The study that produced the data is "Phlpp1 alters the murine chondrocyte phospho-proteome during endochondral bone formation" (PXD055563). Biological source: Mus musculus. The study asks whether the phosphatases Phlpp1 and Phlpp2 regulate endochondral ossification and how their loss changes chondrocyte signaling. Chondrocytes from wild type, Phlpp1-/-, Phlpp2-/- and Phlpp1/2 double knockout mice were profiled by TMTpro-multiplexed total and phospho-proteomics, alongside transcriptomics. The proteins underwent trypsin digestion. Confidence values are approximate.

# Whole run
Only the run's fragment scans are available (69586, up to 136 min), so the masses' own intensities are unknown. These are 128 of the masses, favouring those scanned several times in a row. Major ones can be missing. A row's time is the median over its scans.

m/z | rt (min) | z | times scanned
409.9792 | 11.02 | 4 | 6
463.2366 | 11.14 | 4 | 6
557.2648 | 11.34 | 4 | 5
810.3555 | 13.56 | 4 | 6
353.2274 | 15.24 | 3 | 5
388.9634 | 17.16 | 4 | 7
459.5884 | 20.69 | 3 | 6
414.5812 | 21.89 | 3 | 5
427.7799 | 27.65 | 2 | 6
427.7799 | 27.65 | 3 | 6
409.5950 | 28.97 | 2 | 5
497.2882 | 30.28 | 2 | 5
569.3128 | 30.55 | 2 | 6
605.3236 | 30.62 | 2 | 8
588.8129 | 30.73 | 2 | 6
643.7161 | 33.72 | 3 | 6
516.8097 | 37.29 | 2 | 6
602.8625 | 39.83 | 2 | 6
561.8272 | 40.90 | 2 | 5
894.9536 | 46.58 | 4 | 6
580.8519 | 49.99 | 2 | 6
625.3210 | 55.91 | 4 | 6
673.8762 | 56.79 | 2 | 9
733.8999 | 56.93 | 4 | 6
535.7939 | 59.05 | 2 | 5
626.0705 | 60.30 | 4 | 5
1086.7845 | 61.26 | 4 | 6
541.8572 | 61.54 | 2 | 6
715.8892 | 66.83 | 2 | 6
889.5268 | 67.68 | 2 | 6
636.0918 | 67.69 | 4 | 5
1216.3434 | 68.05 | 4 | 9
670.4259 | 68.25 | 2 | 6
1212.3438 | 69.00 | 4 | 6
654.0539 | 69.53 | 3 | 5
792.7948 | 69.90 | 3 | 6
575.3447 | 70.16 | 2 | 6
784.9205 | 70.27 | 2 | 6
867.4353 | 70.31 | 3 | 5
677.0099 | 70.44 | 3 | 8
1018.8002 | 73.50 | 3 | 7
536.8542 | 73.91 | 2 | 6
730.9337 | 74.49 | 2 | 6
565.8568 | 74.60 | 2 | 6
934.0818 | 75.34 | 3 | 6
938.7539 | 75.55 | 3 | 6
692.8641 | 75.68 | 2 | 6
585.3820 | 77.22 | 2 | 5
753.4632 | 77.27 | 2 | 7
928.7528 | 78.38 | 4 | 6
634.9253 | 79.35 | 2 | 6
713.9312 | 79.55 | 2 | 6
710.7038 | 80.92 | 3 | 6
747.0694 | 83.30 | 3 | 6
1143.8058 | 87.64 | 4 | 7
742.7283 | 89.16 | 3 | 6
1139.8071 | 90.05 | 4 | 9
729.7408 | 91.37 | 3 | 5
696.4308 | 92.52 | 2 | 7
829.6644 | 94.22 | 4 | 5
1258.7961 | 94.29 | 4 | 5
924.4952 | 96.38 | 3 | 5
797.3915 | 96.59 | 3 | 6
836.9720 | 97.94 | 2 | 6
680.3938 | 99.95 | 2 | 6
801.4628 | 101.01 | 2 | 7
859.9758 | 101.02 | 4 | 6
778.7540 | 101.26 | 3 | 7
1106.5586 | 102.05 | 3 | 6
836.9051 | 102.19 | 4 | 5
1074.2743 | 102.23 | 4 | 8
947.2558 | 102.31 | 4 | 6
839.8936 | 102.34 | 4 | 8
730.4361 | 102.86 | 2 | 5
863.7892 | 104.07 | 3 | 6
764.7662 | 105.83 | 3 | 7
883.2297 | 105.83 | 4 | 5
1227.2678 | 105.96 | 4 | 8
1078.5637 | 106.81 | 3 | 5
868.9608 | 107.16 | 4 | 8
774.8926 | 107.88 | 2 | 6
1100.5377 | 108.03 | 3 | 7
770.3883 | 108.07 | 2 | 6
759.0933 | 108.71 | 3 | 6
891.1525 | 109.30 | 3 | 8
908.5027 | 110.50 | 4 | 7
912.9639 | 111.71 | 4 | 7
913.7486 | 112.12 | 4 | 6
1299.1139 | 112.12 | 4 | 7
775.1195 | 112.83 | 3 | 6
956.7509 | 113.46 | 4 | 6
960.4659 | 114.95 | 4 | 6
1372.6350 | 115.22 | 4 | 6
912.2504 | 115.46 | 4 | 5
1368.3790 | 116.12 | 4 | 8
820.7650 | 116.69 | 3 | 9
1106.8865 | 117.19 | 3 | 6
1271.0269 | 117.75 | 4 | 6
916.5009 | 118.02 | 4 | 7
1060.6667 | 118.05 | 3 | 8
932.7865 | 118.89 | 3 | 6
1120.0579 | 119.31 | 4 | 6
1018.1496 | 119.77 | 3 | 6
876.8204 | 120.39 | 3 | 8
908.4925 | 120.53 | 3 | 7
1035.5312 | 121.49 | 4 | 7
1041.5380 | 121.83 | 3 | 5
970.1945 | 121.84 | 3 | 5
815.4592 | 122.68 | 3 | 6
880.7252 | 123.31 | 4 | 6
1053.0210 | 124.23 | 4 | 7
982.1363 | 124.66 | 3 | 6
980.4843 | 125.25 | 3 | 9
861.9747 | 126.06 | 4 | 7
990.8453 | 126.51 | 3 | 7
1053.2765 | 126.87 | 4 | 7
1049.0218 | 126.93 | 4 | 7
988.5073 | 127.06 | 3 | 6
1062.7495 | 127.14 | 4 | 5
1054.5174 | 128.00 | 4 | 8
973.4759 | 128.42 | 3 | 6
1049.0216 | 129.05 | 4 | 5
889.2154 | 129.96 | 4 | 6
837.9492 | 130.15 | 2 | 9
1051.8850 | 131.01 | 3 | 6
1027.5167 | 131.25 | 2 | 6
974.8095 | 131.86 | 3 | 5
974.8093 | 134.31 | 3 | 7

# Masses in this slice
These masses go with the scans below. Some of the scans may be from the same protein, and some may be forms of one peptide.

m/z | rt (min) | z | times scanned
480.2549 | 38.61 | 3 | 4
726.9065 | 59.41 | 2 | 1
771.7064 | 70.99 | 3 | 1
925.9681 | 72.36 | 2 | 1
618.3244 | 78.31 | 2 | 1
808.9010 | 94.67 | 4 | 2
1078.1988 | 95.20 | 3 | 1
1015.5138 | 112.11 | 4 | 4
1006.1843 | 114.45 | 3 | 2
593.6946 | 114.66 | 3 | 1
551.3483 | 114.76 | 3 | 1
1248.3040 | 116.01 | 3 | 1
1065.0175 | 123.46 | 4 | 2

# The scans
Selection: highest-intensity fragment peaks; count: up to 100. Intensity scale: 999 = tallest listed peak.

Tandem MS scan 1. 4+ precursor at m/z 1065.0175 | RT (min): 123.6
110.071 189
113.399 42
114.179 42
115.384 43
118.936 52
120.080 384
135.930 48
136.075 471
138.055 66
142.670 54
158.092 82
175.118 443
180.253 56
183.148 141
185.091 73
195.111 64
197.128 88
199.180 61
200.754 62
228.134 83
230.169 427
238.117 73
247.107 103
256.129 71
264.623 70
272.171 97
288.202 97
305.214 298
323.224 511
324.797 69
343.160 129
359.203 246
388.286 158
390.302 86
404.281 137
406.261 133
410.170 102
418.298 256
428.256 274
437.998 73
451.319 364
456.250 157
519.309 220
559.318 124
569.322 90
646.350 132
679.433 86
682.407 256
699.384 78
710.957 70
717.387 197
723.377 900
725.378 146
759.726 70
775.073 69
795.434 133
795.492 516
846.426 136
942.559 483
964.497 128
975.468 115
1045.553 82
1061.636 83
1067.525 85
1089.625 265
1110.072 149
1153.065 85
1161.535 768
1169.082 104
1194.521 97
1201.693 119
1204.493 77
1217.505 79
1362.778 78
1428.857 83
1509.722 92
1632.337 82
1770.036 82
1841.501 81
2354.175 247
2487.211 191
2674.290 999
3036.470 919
Assignment: (tmtpro)-TYLLFFPNDEVM(ox)HQNLAYYTAMLGEEEASSISPR, 0.85; alternatively (tmtpro)-TYLLFFPNDEVMHQNLAYYTAM(ox)LGEEEASSISPR, 0.15
Fragment matches under the best match: 110.07 imm(H) | 120.08 imm(F) | 136.08 imm(Y) | 158.09 y1-NH3 | 175.12 y1 | 228.13 y4-NH3^2 | 272.17 y2 | 305.21 tag ion | 359.20 y3 | 406.26 b1 | 559.32 y5 | 569.32 b2 | 646.35 y6 | 682.41 b3 | 717.39 y7 | 795.49 b4 | 846.43 y8 | 942.56 b5 | 975.47 y9 | 1061.64 a6 | 1089.63 b6 | 1161.54 y11 | 1169.08 b17-NH3^2 | 2354.18 b17

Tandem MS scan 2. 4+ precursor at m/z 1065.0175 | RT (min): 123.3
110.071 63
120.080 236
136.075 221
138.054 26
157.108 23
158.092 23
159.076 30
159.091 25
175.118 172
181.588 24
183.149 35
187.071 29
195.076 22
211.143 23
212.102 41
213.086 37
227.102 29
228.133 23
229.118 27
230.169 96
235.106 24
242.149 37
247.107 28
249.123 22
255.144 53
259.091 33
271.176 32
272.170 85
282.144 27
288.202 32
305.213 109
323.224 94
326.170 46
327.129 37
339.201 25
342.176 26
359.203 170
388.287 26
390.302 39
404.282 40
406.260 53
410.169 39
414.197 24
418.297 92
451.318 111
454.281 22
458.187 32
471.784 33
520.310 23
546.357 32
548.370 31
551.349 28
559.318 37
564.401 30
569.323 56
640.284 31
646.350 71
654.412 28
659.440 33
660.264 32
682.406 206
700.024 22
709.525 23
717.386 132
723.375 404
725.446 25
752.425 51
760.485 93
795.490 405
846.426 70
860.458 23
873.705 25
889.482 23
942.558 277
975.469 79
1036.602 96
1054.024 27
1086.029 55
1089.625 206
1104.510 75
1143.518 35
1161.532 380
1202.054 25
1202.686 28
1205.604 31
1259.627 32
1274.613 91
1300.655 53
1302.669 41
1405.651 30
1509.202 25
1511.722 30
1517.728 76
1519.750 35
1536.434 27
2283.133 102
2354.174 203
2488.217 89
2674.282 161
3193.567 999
Same precursor as scan 1 and at about the same time. Recurring here: scan 1's y2, y3, y5, y6, y7, y8, y9 and y11.
Assignment: (tmtpro)-TYLLFFPNDEVM(ox)HQNLAYYTAMLGEEEASSISPR, 0.98
Fragment matches: 110.07 imm(H) | 120.08 imm(F) | 136.08 imm(Y) | 157.11 y1-H2O | 158.09 y1-NH3 | 159.08 int. AS | 175.12 y1 | 187.07 int. GE | 212.10 int. PN | 228.13 y4-NH3^2 | 229.12 int. EV | 235.11 int. AY | 255.14 y2-NH3 | 259.09 int. EE | 272.17 y2 | 305.21 tag ion | 327.13 int. PND | 342.18 y3-NH3 | 359.20 y3 | 406.26 b1 | 458.19 int. NDEV | 559.32 y5 | 569.32 b2 | 646.35 y6 | 654.41 a3 | 682.41 b3 | 717.39 y7 | 795.49 b4 | 846.43 y8 | 942.56 b5 | 975.47 y9 | 1089.63 b6 | 1104.51 y10 | 1143.52 y11-H2O | 1161.53 y11 | 1274.61 y12 | 1405.65 y13 | 2283.13 b16 | 2354.17 b17
Apparently also in the isolation window: (tmtpro)-IQLTFEATLQQLEAPYNSDTVLVHR (3+), giving 546.36 b2 | 659.44 b3 | 760.49 b4 | 1036.60 b6 | 1300.66 y11

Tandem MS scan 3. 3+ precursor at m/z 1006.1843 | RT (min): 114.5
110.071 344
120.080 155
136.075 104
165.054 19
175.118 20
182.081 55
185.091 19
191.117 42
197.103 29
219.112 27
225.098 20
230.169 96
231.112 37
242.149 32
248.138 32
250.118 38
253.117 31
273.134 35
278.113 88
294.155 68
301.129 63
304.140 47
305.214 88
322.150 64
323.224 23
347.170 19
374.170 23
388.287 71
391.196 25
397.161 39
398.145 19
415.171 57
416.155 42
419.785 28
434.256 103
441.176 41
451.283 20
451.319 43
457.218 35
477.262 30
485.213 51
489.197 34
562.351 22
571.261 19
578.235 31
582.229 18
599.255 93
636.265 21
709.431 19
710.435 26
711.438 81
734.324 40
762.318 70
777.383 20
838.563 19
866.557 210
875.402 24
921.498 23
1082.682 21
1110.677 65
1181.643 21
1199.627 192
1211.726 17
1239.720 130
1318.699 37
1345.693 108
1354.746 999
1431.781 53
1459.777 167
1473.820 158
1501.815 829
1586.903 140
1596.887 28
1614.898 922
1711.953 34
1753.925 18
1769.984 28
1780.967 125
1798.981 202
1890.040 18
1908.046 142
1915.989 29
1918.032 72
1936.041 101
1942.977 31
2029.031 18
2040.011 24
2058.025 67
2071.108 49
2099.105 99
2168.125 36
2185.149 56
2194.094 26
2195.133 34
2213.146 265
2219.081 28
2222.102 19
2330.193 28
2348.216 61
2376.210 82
Assignment: (tmtpro)-EK(tmtpro)PFEDFLPSHYNYLQFAY, 0.99
Fragment matches: 110.07 imm(H) | 120.08 imm(F) | 136.08 imm(Y) | 182.08 y1 | 185.09 int. PS | 191.12 int. FA-CO | 197.10 int. SH-CO | 219.11 int. FA | 225.10 int. SH | 242.15 int. LQ | 250.12 int. YN-CO | 253.12 y2 | 273.13 int. HY-CO | 278.11 int. YN | 301.13 int. HY | 304.14 int. PSH-H2O | 305.21 tag ion | 322.15 int. PSH | 347.17 int. QFA | 374.17 int. PFE | 391.20 int. NYL | 415.17 int. HYN | 434.26 b1 | 441.18 int. YNY | 485.21 int. PSHY | 489.20 int. PFED | 578.24 int. HYNY | 599.26 int. PSHYN | 636.27 int. PFEDF | 762.32 int. PSHYNY | 838.56 a2 | 866.56 b2 | 1082.68 a4 | 1110.68 b4 | 1211.73 a5 | 1239.72 b5 | 1354.75 b6 | 1473.82 a7 | 1501.82 b7 | 1586.90 a8 | 1596.89 b8-H2O | 1614.90 b8 | 1711.95 b9 | 1780.97 b10-H2O | 1798.98 b10 | 1908.05 a11 | 1918.03 b11-H2O | 1936.04 b11 | 2071.11 a12 | 2099.11 b12 | 2185.15 a13 | 2195.13 b13-H2O | 2213.15 b13 | 2348.22 a14 | 2376.21 b14

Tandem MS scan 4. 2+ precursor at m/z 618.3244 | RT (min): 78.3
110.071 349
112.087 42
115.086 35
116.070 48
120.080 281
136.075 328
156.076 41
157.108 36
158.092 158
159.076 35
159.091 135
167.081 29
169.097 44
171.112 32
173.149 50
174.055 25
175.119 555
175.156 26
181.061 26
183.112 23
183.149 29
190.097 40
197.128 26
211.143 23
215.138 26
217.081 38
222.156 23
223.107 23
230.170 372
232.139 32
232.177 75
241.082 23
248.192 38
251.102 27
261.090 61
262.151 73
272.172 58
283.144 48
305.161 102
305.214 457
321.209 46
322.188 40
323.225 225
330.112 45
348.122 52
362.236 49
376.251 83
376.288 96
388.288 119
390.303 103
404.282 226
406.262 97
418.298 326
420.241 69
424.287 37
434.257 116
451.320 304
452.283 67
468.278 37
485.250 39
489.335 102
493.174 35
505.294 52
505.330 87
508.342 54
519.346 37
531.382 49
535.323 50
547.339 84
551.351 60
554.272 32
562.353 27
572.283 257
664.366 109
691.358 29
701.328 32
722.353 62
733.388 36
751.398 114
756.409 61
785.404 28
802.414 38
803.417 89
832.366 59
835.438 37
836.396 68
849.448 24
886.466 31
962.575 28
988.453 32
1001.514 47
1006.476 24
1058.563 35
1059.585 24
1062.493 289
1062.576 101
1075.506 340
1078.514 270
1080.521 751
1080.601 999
Assignment: (tmtpro)-VMESYFR, 0.99
Fragment matches: 112.09 imm(R-NH3) | 120.08 imm(F) | 136.08 imm(Y) | 157.11 y1-H2O | 158.09 y1-NH3 | 175.12 y1 | 305.16 y2-NH3 | 305.21 tag ion | 322.19 y2 | 330.11 int. MES-H2O | 348.12 int. MES | 376.29 a1 | 404.28 b1 | 485.25 y3 | 535.32 b2 | 554.27 y4-H2O | 572.28 y4 | 664.37 b3 | 701.33 y5 | 733.39 b4-H2O | 751.40 b4 | 832.37 y6

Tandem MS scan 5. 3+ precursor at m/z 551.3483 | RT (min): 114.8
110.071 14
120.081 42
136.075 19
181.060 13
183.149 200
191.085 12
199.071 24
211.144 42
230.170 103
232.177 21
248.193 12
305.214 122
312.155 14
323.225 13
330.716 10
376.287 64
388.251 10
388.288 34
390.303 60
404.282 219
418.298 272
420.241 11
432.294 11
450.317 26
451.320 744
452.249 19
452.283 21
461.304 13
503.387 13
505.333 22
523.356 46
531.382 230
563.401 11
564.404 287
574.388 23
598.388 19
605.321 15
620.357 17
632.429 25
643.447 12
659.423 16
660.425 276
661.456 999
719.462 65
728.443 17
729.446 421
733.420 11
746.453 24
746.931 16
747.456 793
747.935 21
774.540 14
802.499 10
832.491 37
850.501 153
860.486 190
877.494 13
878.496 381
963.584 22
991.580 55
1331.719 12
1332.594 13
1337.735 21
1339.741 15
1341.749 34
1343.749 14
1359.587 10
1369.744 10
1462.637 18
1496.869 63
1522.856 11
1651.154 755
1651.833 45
Assignment: (tmtpro)-LLESMIPIK(tmtpro), 0.99
Fragment matches: 183.15 int. IP-CO | 211.14 int. IP | 305.21 tag ion | 390.30 a1 | 418.30 b1 | 451.32 y1 | 503.39 a2 | 531.38 b2 | 564.40 y2 | 632.43 a3 | 643.45 y3-H2O | 660.43 b3 | 661.46 y3 | 719.46 a4 | 729.45 b4-H2O | 747.46 b4 | 774.54 y4 | 850.50 a5 | 860.49 b5-H2O | 878.50 b5 | 963.58 a6 | 991.58 b6

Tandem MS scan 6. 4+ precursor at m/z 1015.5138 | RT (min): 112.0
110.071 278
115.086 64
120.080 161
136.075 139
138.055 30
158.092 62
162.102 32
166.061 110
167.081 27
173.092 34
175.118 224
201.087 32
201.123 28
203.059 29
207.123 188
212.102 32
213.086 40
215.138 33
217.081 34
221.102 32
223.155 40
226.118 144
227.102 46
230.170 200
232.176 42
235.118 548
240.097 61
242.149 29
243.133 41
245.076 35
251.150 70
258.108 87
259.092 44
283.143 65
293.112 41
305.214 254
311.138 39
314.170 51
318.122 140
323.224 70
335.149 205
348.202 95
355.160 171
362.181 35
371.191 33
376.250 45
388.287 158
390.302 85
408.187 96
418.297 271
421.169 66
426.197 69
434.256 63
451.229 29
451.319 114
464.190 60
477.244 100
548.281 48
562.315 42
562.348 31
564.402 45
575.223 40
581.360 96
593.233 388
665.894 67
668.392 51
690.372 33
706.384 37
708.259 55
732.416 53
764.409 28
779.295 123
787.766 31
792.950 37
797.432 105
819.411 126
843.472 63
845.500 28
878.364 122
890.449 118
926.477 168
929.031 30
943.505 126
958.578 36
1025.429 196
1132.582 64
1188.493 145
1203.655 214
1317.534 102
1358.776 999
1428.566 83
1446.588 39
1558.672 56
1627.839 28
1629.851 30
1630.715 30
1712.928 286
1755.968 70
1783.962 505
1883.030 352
Assignment: (tmtpro)-LYSEEK(tmtpro)PQEAVPHLEAALQEYFVADEEC(cam)R, 0.99
Fragment matches: 110.07 imm(H) | 120.08 imm(F) | 136.08 imm(Y) | 158.09 y1-NH3 | 173.09 int. EA-CO | 175.12 y1 | 201.09 int. EA | 207.12 int. PH-CO | 215.14 int. LE-CO | 217.08 int. SE | 223.16 int. HL-CO | 226.12 int. PQ | 235.12 int. PH | 240.10 int. QE-H2O | 242.15 int. LQ | 243.13 int. LE | 245.08 int. DE | 251.15 int. HL | 258.11 int. QE | 259.09 int. EE | 283.14 int. YF-CO | 293.11 int. EY | 305.21 tag ion | 311.14 int. YF | 314.17 int. LEA | 318.12 y2-NH3 | 335.15 y2 | 348.20 int. PHL | 355.16 int. PQE | 371.19 int. LQE | 390.30 a1 | 418.30 b1 | 421.17 int. QEY | 426.20 int. PQEA | 451.23 int. HLEA | 464.19 y3 | 477.24 int. PHLE | 548.28 int. PHLEA | 562.35 int. EK(tmtpro) | 575.22 y4-H2O | 581.36 b2 | 593.23 y4 | 668.39 b3 | 706.38 b13^3 | 708.26 y5 | 779.30 y6 | 797.43 b4 | 878.36 y7 | 926.48 b5 | 1025.43 y8 | 1188.49 y9 | 1317.53 y10 | 1358.78 b6 | 1428.57 y11-NH3 | 1558.67 y12 | 1712.93 b9 | 1755.97 a10 | 1783.96 b10 | 1883.03 b11
Apparently also in the isolation window: (tmtpro)-EQQEAIEHIDEVQNEIDRLNEQASEEILK(tmtpro) (4+), giving 451.32 y1 | 562.32 b2 | 564.40 y2 | 690.37 b3 | 819.41 b4 | 890.45 b5 | 1132.58 b7

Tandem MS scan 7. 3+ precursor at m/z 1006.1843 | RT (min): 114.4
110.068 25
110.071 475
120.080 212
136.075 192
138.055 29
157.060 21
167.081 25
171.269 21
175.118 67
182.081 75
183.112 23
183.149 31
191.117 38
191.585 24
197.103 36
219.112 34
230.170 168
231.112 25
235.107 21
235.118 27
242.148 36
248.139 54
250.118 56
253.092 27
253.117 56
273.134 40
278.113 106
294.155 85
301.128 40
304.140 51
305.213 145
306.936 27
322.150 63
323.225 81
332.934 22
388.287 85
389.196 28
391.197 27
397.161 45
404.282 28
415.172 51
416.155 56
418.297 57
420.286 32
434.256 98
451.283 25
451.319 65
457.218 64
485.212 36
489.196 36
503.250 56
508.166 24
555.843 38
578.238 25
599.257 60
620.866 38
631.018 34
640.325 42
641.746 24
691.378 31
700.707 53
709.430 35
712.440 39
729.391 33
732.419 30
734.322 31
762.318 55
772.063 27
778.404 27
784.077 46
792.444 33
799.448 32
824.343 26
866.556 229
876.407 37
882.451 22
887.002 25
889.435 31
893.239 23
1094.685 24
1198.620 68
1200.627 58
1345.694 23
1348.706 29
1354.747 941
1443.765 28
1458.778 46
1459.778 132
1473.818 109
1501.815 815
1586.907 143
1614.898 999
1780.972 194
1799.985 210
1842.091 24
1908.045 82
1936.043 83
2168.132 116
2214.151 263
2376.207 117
Same precursor as scan 3 and at about the same time. Shared peaks include that scan's b2, b6, b7, b8, b11, b14, y1 and y2.
Assignment: (tmtpro)-EK(tmtpro)PFEDFLPSHYNYLQFAY, 0.99
Fragment matches: 110.07 imm(H) | 120.08 imm(F) | 136.08 imm(Y) | 182.08 y1 | 191.12 int. FA-CO | 219.11 int. FA | 235.11 y2-H2O | 242.15 int. LQ | 250.12 int. YN-CO | 253.12 y2 | 273.13 int. HY-CO | 278.11 int. YN | 301.13 int. HY | 304.14 int. PSH-H2O | 305.21 tag ion | 322.15 int. PSH | 391.20 int. NYL | 415.17 int. HYN | 434.26 b1 | 485.21 int. PSHY | 489.20 int. PFED | 555.84 b4^2 | 578.24 int. HYNY | 599.26 int. PSHYN | 762.32 int. PSHYNY | 866.56 b2 | 1354.75 b6 | 1473.82 a7 | 1501.82 b7 | 1586.91 a8 | 1614.90 b8 | 1780.97 b10-H2O | 1908.05 a11 | 1936.04 b11 | 2376.21 b14

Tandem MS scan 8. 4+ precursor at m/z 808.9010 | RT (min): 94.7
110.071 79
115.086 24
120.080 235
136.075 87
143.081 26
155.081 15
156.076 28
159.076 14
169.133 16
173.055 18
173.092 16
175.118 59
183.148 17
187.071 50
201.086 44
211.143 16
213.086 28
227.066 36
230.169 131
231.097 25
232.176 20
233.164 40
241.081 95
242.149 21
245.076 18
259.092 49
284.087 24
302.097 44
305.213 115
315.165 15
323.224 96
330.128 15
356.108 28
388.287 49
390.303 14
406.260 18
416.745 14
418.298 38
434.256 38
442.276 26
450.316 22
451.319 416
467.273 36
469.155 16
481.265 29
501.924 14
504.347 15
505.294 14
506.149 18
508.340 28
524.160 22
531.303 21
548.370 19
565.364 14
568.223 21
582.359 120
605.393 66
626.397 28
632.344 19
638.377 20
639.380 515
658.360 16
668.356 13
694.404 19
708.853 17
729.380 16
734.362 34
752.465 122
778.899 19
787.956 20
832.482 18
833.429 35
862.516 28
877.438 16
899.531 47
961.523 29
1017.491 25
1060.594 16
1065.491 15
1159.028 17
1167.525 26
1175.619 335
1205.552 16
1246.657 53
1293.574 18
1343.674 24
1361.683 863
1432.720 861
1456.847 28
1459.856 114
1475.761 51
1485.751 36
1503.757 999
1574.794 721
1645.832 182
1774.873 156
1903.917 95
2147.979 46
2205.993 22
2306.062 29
Assignment: (tmtpro)-LREEEVDADAAAAEEEDGEFLGMK(tmtpro), 0.99
Fragment matches: 115.09 int. AA-CO | 120.08 imm(F) | 143.08 int. AA | 159.08 int. DA-CO | 173.06 int. DG | 173.09 int. AE-CO | 187.07 int. DA | 201.09 int. AE | 227.07 int. ED-H2O | 231.10 int. EE-CO | 241.08 int. EE-H2O | 245.08 int. ED | 259.09 int. EE | 302.10 int. DAD | 305.21 tag ion | 330.13 int. AEE | 390.30 a1 | 416.75 b4^2 | 418.30 b1 | 451.32 y1 | 481.27 b5^2 | 582.36 y2 | 639.38 y3 | 752.47 y4 | 778.90 b12-H2O^2 | 832.48 b4 | 899.53 y5 | 961.52 b5 | 1060.59 b6 | 1065.49 b17-H2O^2 | 1167.53 b19^2 | 1175.62 b7 | 1246.66 b8 | 1343.67 b9-H2O | 1361.68 b9 | 1432.72 b10 | 1475.76 a11 | 1485.75 b11-H2O | 1503.76 b11 | 1574.79 b12 | 1645.83 b13 | 1774.87 b14 | 1903.92 b15 | 2147.98 b17

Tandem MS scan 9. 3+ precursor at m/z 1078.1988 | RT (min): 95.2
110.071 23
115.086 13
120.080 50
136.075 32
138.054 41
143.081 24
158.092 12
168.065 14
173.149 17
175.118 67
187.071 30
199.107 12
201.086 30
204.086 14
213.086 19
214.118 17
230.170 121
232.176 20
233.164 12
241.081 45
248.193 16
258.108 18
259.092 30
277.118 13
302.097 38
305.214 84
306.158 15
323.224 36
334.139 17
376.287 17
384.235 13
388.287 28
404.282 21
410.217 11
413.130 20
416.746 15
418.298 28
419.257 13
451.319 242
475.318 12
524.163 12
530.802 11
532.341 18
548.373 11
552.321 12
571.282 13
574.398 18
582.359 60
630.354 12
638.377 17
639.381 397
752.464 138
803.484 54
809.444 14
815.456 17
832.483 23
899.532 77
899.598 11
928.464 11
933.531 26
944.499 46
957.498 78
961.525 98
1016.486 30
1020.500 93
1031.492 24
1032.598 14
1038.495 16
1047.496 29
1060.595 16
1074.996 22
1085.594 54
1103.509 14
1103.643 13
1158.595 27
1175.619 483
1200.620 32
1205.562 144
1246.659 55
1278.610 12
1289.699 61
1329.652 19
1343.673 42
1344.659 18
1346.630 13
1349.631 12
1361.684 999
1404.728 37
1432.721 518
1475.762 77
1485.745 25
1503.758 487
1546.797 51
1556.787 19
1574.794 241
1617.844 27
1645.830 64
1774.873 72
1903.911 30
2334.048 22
Same neutral mass as scan 8, at another charge. The peaks in common include that scan's b13, b14, b15, y1, y2, y3, y4 and y5.
Assignment: (tmtpro)-LREEEVDADAAAAEEEDGEFLGMK(tmtpro), 0.99
Fragment matches: 115.09 int. AA-CO | 120.08 imm(F) | 143.08 int. AA | 187.07 int. DA | 201.09 int. AE | 214.12 int. AAA | 241.08 int. EE-H2O | 258.11 int. ADA | 259.09 int. EE | 277.12 int. EF | 302.10 int. DAD | 305.21 tag ion | 334.14 int. GEF | 416.75 b4^2 | 418.30 b1 | 451.32 y1 | 530.80 b6^2 | 574.40 b2 | 582.36 y2 | 639.38 y3 | 752.46 y4 | 815.46 b4-NH3 | 832.48 b4 | 899.53 y5 | 933.53 a5 | 944.50 b5-NH3 | 961.53 b5 | 1032.60 a6 | 1060.60 b6 | 1085.59 y7 | 1158.60 b7-NH3 | 1175.62 b7 | 1200.62 y8 | 1246.66 b8 | 1343.67 b9-H2O | 1344.66 b9-NH3 | 1361.68 b9 | 1404.73 a10 | 1432.72 b10 | 1475.76 a11 | 1485.75 b11-H2O | 1503.76 b11 | 1546.80 a12 | 1556.79 b12-H2O | 1574.79 b12 | 1617.84 a13 | 1645.83 b13 | 1774.87 b14 | 1903.91 b15 | 2334.05 b19

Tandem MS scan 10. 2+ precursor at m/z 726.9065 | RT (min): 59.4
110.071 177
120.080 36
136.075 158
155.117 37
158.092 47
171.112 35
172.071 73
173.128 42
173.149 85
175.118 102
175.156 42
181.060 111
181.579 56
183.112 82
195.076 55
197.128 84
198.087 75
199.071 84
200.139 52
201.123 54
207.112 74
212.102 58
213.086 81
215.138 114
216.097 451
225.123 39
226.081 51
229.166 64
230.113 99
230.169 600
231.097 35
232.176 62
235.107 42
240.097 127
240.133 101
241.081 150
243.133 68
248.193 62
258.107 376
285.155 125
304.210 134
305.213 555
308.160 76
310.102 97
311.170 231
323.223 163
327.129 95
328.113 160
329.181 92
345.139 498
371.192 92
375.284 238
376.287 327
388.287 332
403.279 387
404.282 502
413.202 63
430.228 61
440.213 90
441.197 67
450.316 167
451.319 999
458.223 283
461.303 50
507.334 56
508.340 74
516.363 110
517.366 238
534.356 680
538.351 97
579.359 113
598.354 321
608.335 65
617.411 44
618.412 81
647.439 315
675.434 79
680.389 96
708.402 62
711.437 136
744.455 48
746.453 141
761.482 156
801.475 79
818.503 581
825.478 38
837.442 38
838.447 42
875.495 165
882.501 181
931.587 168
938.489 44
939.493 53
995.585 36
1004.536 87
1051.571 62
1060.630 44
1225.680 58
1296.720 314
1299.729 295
Assignment: ISQEIGNLM(ox)K(tmtpro), 0.99
Fragment matches: 173.13 a2 | 183.11 b2-H2O | 201.12 b2 | 305.21 tag ion | 311.17 b3-H2O | 329.18 b3 | 430.23 a4 | 440.21 b4-H2O | 441.20 b4-NH3 | 451.32 y1 | 458.22 b4 | 534.36 y2-CH4SO | 598.35 y2 | 647.44 y3-CH4SO | 711.44 y3 | 761.48 y4-CH4SO | 818.50 y5-CH4SO | 825.48 y4 | 837.44 b8-H2O | 882.50 y5 | 931.59 y6-CH4SO | 938.49 b9-CH4SO | 995.59 y6 | 1060.63 y7-CH4SO

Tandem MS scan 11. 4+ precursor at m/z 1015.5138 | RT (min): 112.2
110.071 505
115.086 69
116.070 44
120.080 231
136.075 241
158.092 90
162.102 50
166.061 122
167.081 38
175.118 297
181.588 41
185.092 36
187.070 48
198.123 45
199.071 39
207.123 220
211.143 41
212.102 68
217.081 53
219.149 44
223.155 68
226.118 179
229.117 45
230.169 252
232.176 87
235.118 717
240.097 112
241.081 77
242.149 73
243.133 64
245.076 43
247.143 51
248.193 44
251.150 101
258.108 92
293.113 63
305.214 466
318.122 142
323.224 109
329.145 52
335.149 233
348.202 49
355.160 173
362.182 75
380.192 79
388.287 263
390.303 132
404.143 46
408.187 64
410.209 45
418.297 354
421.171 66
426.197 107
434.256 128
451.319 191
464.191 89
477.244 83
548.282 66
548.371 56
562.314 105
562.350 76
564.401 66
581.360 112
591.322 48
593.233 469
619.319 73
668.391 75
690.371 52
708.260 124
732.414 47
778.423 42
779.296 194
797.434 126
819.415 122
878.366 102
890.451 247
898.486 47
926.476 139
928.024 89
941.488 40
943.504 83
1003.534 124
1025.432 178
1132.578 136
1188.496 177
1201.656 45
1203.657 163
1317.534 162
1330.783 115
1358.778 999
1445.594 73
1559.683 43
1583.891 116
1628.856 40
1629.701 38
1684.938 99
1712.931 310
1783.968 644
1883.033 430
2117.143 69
Same precursor as scan 6 and at about the same time. Shared peaks include scan 6's y3, y4, y5, y6, y7, y8, y9 and y10.
Assignment: (tmtpro)-LYSEEK(tmtpro)PQEAVPHLEAALQEYFVADEEC(cam)R, 0.99
Fragment matches: 110.07 imm(H) | 120.08 imm(F) | 136.08 imm(Y) | 158.09 y1-NH3 | 175.12 y1 | 187.07 int. AD | 198.12 int. PQ-CO | 199.07 int. SE-H2O | 207.12 int. PH-CO | 217.08 int. SE | 219.15 int. FV-CO | 223.16 int. HL-CO | 226.12 int. PQ | 235.12 int. PH | 240.10 int. QE-H2O | 242.15 int. LQ | 243.13 int. LE | 245.08 int. DE | 247.14 int. FV | 251.15 int. HL | 258.11 int. QE | 293.11 int. EY | 305.21 tag ion | 318.12 y2-NH3 | 329.15 int. QEA | 335.15 y2 | 348.20 int. PHL | 355.16 int. PQE | 362.18 int. HLE-H2O | 380.19 int. HLE | 390.30 a1 | 410.21 int. YFV | 418.30 b1 | 421.17 int. QEY | 426.20 int. PQEA | 464.19 y3 | 477.24 int. PHLE | 548.28 int. PHLEA | 562.35 int. EK(tmtpro) | 581.36 b2 | 593.23 y4 | 619.32 int. PHLEAA | 668.39 b3 | 708.26 y5 | 778.42 int. SEEK(tmtpro) | 779.30 y6 | 797.43 b4 | 878.37 y7 | 898.49 a5 | 926.48 b5 | 1025.43 y8 | 1188.50 y9 | 1317.53 y10 | 1330.78 a6 | 1358.78 b6 | 1445.59 y11 | 1583.89 b8 | 1684.94 a9 | 1712.93 b9 | 1783.97 b10 | 1883.03 b11 | 2117.14 b13

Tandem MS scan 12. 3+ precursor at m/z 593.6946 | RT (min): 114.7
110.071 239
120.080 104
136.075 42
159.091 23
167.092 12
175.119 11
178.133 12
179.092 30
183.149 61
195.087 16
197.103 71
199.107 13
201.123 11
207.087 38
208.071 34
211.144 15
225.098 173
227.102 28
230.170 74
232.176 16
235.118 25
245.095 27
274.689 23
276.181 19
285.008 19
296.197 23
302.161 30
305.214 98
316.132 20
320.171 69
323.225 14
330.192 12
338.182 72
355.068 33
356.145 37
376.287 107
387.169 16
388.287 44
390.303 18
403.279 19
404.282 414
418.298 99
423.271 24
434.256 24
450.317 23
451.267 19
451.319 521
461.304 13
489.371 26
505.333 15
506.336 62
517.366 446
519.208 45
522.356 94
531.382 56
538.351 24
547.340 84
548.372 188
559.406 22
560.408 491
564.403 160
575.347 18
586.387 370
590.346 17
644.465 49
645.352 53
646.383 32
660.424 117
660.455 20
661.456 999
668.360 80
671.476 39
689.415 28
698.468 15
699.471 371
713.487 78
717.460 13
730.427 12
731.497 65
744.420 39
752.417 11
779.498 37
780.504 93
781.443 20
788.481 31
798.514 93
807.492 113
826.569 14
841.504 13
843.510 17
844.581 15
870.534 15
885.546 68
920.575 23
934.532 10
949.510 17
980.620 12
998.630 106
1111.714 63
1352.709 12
Assignment: (tmtpro)-LSSPVPAVC(cam)LK(tmtpro), 0.65
Fragment matches: 305.21 tag ion | 390.30 a1 | 418.30 b1 | 451.32 y1 | 505.33 b2 | 564.40 y2 | 689.42 b4 | 788.48 b5

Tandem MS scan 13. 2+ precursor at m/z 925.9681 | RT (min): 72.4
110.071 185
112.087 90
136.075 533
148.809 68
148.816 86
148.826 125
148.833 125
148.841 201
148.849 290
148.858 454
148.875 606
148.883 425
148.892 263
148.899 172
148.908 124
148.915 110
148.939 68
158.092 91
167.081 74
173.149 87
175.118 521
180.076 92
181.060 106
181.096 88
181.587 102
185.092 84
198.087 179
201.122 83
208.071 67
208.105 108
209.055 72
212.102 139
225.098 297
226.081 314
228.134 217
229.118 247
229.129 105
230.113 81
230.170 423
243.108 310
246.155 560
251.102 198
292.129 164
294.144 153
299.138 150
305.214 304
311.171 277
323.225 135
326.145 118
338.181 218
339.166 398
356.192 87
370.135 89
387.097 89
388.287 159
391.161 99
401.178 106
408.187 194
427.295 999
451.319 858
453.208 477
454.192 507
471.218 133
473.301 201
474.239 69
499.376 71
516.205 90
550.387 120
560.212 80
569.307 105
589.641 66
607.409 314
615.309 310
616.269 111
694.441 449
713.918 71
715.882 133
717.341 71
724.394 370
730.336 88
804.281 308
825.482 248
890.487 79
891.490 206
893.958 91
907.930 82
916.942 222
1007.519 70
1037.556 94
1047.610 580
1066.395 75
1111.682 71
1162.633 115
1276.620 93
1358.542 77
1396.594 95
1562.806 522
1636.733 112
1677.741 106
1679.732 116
Assignment: QNLDYYQTMSGVK(tmtpro), 0.99
Fragment matches: 136.08 imm(Y) | 225.10 b2-H2O | 226.08 b2-NH3 | 243.11 b2 | 305.21 tag ion | 338.18 b3-H2O | 339.17 b3-NH3 | 356.19 b3 | 451.32 y1 | 453.21 b4-H2O | 454.19 b4-NH3 | 471.22 b4 | 550.39 y2 | 607.41 y3 | 616.27 b5-H2O | 694.44 y4 | 825.48 y5 | 1037.56 y7-NH3

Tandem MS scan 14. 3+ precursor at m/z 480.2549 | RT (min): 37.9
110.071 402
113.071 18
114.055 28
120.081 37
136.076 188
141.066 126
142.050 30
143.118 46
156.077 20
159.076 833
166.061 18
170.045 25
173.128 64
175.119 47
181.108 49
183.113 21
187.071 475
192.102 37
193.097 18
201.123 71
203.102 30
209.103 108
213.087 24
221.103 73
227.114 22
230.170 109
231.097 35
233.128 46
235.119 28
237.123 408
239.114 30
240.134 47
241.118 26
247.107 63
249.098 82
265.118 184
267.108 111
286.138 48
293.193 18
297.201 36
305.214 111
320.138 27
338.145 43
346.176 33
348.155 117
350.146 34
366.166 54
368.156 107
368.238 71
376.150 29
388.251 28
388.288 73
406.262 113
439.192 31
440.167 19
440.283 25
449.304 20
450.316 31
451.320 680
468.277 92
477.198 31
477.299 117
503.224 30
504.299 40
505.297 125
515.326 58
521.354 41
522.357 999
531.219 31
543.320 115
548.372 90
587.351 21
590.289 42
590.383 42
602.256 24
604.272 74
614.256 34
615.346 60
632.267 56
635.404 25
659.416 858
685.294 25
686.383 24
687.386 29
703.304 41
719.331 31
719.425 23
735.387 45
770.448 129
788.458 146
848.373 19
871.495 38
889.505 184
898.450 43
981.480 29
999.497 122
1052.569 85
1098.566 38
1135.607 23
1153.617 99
Assignment: (tmtpro)-TAIEESQAER as its M+1 isotope, 0.40
Fragment matches: 175.12 y1 | 305.21 tag ion | 406.26 b1 | 449.30 a2 | 477.30 b2 | 590.29 y5 | 590.38 b3 | 719.33 y6 | 719.43 b4 | 848.37 y7

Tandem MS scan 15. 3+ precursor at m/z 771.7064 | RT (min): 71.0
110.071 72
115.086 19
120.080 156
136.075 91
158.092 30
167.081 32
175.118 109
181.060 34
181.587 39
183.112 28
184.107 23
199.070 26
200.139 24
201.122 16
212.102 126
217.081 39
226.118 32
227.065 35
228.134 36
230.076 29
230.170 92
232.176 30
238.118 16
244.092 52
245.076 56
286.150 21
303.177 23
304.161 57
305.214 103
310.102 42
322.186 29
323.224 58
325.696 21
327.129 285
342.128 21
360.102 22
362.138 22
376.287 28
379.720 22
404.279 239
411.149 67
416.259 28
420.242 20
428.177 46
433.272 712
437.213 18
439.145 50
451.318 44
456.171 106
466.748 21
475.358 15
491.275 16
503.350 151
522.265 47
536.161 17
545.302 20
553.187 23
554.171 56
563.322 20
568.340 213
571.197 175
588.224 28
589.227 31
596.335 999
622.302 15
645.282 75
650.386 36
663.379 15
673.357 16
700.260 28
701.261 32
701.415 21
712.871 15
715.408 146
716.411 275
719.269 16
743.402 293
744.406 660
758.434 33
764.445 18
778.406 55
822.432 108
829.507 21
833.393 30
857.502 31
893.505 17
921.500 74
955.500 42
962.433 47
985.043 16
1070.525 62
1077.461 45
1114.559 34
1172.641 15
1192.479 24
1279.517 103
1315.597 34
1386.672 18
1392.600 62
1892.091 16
Assignment: (tmtpro)-VVM(ox)DGVISDDEC(cam)QELQR, 0.99
Fragment matches: 158.09 y1-NH3 | 175.12 y1 | 286.15 y2-NH3 | 303.18 y2 | 305.21 tag ion | 376.29 a1 | 404.28 b1 | 416.26 y3 | 475.36 a2 | 503.35 b2 | 545.30 y4 | 650.39 b3 | 673.36 y5 | 701.42 b4-CH4SO | 758.43 b5-CH4SO | 822.43 b5 | 833.39 y6 | 857.50 b6-CH4SO | 893.51 a6 | 921.50 b6 | 962.43 y7 | 1077.46 y8 | 1172.64 b9-CH4SO | 1192.48 y9 | 1279.52 y10 | 1392.60 y11
Apparently also in the isolation window: (tmtpro)-MAGVDHQAEVIVDPEDER (3+), giving 304.16 y2 | 645.28 y5 | 663.38 b4 | 778.41 b5 | 1114.56 b8

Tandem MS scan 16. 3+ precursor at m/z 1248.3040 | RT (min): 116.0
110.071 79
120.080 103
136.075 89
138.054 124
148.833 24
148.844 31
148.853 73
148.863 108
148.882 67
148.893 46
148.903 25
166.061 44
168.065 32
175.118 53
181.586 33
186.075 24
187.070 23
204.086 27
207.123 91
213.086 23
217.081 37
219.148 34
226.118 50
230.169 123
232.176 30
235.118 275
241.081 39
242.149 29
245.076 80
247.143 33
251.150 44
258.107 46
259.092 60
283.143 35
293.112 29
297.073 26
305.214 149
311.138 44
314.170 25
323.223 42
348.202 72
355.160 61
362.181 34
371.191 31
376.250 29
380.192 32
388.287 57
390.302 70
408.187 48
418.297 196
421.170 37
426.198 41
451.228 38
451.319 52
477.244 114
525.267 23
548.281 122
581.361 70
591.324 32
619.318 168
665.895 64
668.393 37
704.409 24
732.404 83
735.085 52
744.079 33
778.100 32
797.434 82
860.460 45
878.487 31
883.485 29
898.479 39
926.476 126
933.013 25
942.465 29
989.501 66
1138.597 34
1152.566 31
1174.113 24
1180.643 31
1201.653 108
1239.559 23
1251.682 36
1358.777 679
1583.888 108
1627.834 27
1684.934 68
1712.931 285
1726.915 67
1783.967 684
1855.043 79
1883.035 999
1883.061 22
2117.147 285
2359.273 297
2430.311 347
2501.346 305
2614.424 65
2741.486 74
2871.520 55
Compared with scan 6, this peptide measures about 316.14 Da lighter. Shared peaks include that scan's b2, b3, b4, b5, b6, b9, b10 and b11.
Assignment: (tmtpro)-LYSEEK(tmtpro)PQEAVPHLEAALQEYFVADEE, 0.99
Fragment matches: 110.07 imm(H) | 120.08 imm(F) | 136.08 imm(Y) | 187.07 int. AD | 207.12 int. PH-CO | 217.08 int. SE | 219.15 int. FV-CO | 226.12 int. PQ | 235.12 int. PH | 242.15 int. LQ | 245.08 int. DE | 247.14 int. FV | 251.15 int. HL | 258.11 int. QE | 259.09 y2-H2O | 283.14 int. YF-CO | 293.11 int. EY | 305.21 tag ion | 311.14 int. YF | 314.17 int. LEA | 348.20 int. PHL | 355.16 int. PQE | 362.18 int. HLE-H2O | 371.19 int. LQE | 380.19 int. HLE | 390.30 a1 | 418.30 b1 | 421.17 int. QEY | 426.20 int. PQEA | 451.23 int. HLEA | 477.24 int. PHLE | 525.27 int. PQEAV | 548.28 int. PHLEA | 581.36 b2 | 619.32 int. PHLEAA | 668.39 b3 | 797.43 b4 | 883.49 b10-H2O^2 | 898.48 a5 | 926.48 b5 | 933.01 b11-H2O^2 | 1358.78 b6 | 1583.89 b8 | 1684.93 a9 | 1712.93 b9 | 1783.97 b10 | 1855.04 a11 | 1883.04 b11 | 2117.15 b13 | 2359.27 b15 | 2430.31 b16 | 2501.35 b17 | 2614.42 b18 | 2871.52 b20

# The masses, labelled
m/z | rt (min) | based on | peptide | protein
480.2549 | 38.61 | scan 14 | (tmtpro)-TAIEESQAER as its M+1 isotope (only a guess) | P3h1, if the peptide is right
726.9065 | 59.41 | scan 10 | ISQEIGNLM(ox)K(tmtpro) | P3h1
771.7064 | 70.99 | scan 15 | (tmtpro)-VVM(ox)DGVISDDEC(cam)QELQR | P3h1
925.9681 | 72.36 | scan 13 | QNLDYYQTMSGVK(tmtpro) | P3h1
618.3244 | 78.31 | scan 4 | (tmtpro)-VMESYFR | P3h1
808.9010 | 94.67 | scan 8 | (tmtpro)-LREEEVDADAAAAEEEDGEFLGMK(tmtpro) | Yipf3
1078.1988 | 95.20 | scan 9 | (tmtpro)-LREEEVDADAAAAEEEDGEFLGMK(tmtpro) | Yipf3
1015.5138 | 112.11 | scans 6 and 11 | (tmtpro)-LYSEEK(tmtpro)PQEAVPHLEAALQEYFVADEEC(cam)R | P3h1
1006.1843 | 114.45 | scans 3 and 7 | (tmtpro)-EK(tmtpro)PFEDFLPSHYNYLQFAY | P3h1
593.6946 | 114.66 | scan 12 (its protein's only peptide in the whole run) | (tmtpro)-LSSPVPAVC(cam)LK(tmtpro) (uncertain) | Rnaseh2a, if the peptide is right (rests on one peptide)
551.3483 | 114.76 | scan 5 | (tmtpro)-LLESMIPIK(tmtpro) | Yipf3
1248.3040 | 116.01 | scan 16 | (tmtpro)-LYSEEK(tmtpro)PQEAVPHLEAALQEYFVADEE | P3h1
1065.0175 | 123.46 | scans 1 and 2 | (tmtpro)-TYLLFFPNDEVM(ox)HQNLAYYTAMLGEEEASSISPR | P3h1

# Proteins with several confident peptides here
- Scans 1, 2, 3, 4, 6, 7, 10, 11, 13, 15 and 16: 8 peptides of Prolyl 3-hydroxylase 1 (P3h1, Q3V1T4). These scans cover residues 184-196, 218-246, 296-314, 329-362, 420-429, 475-491 and 551-557 of its 739 residues. Scan 14 may belong here too.
- Scans 5, 8 and 9: 2 peptides of Protein YIPF3 (Yipf3, Q3UDR8). These scans cover residues 57-80 and 130-138 of its 347 residues.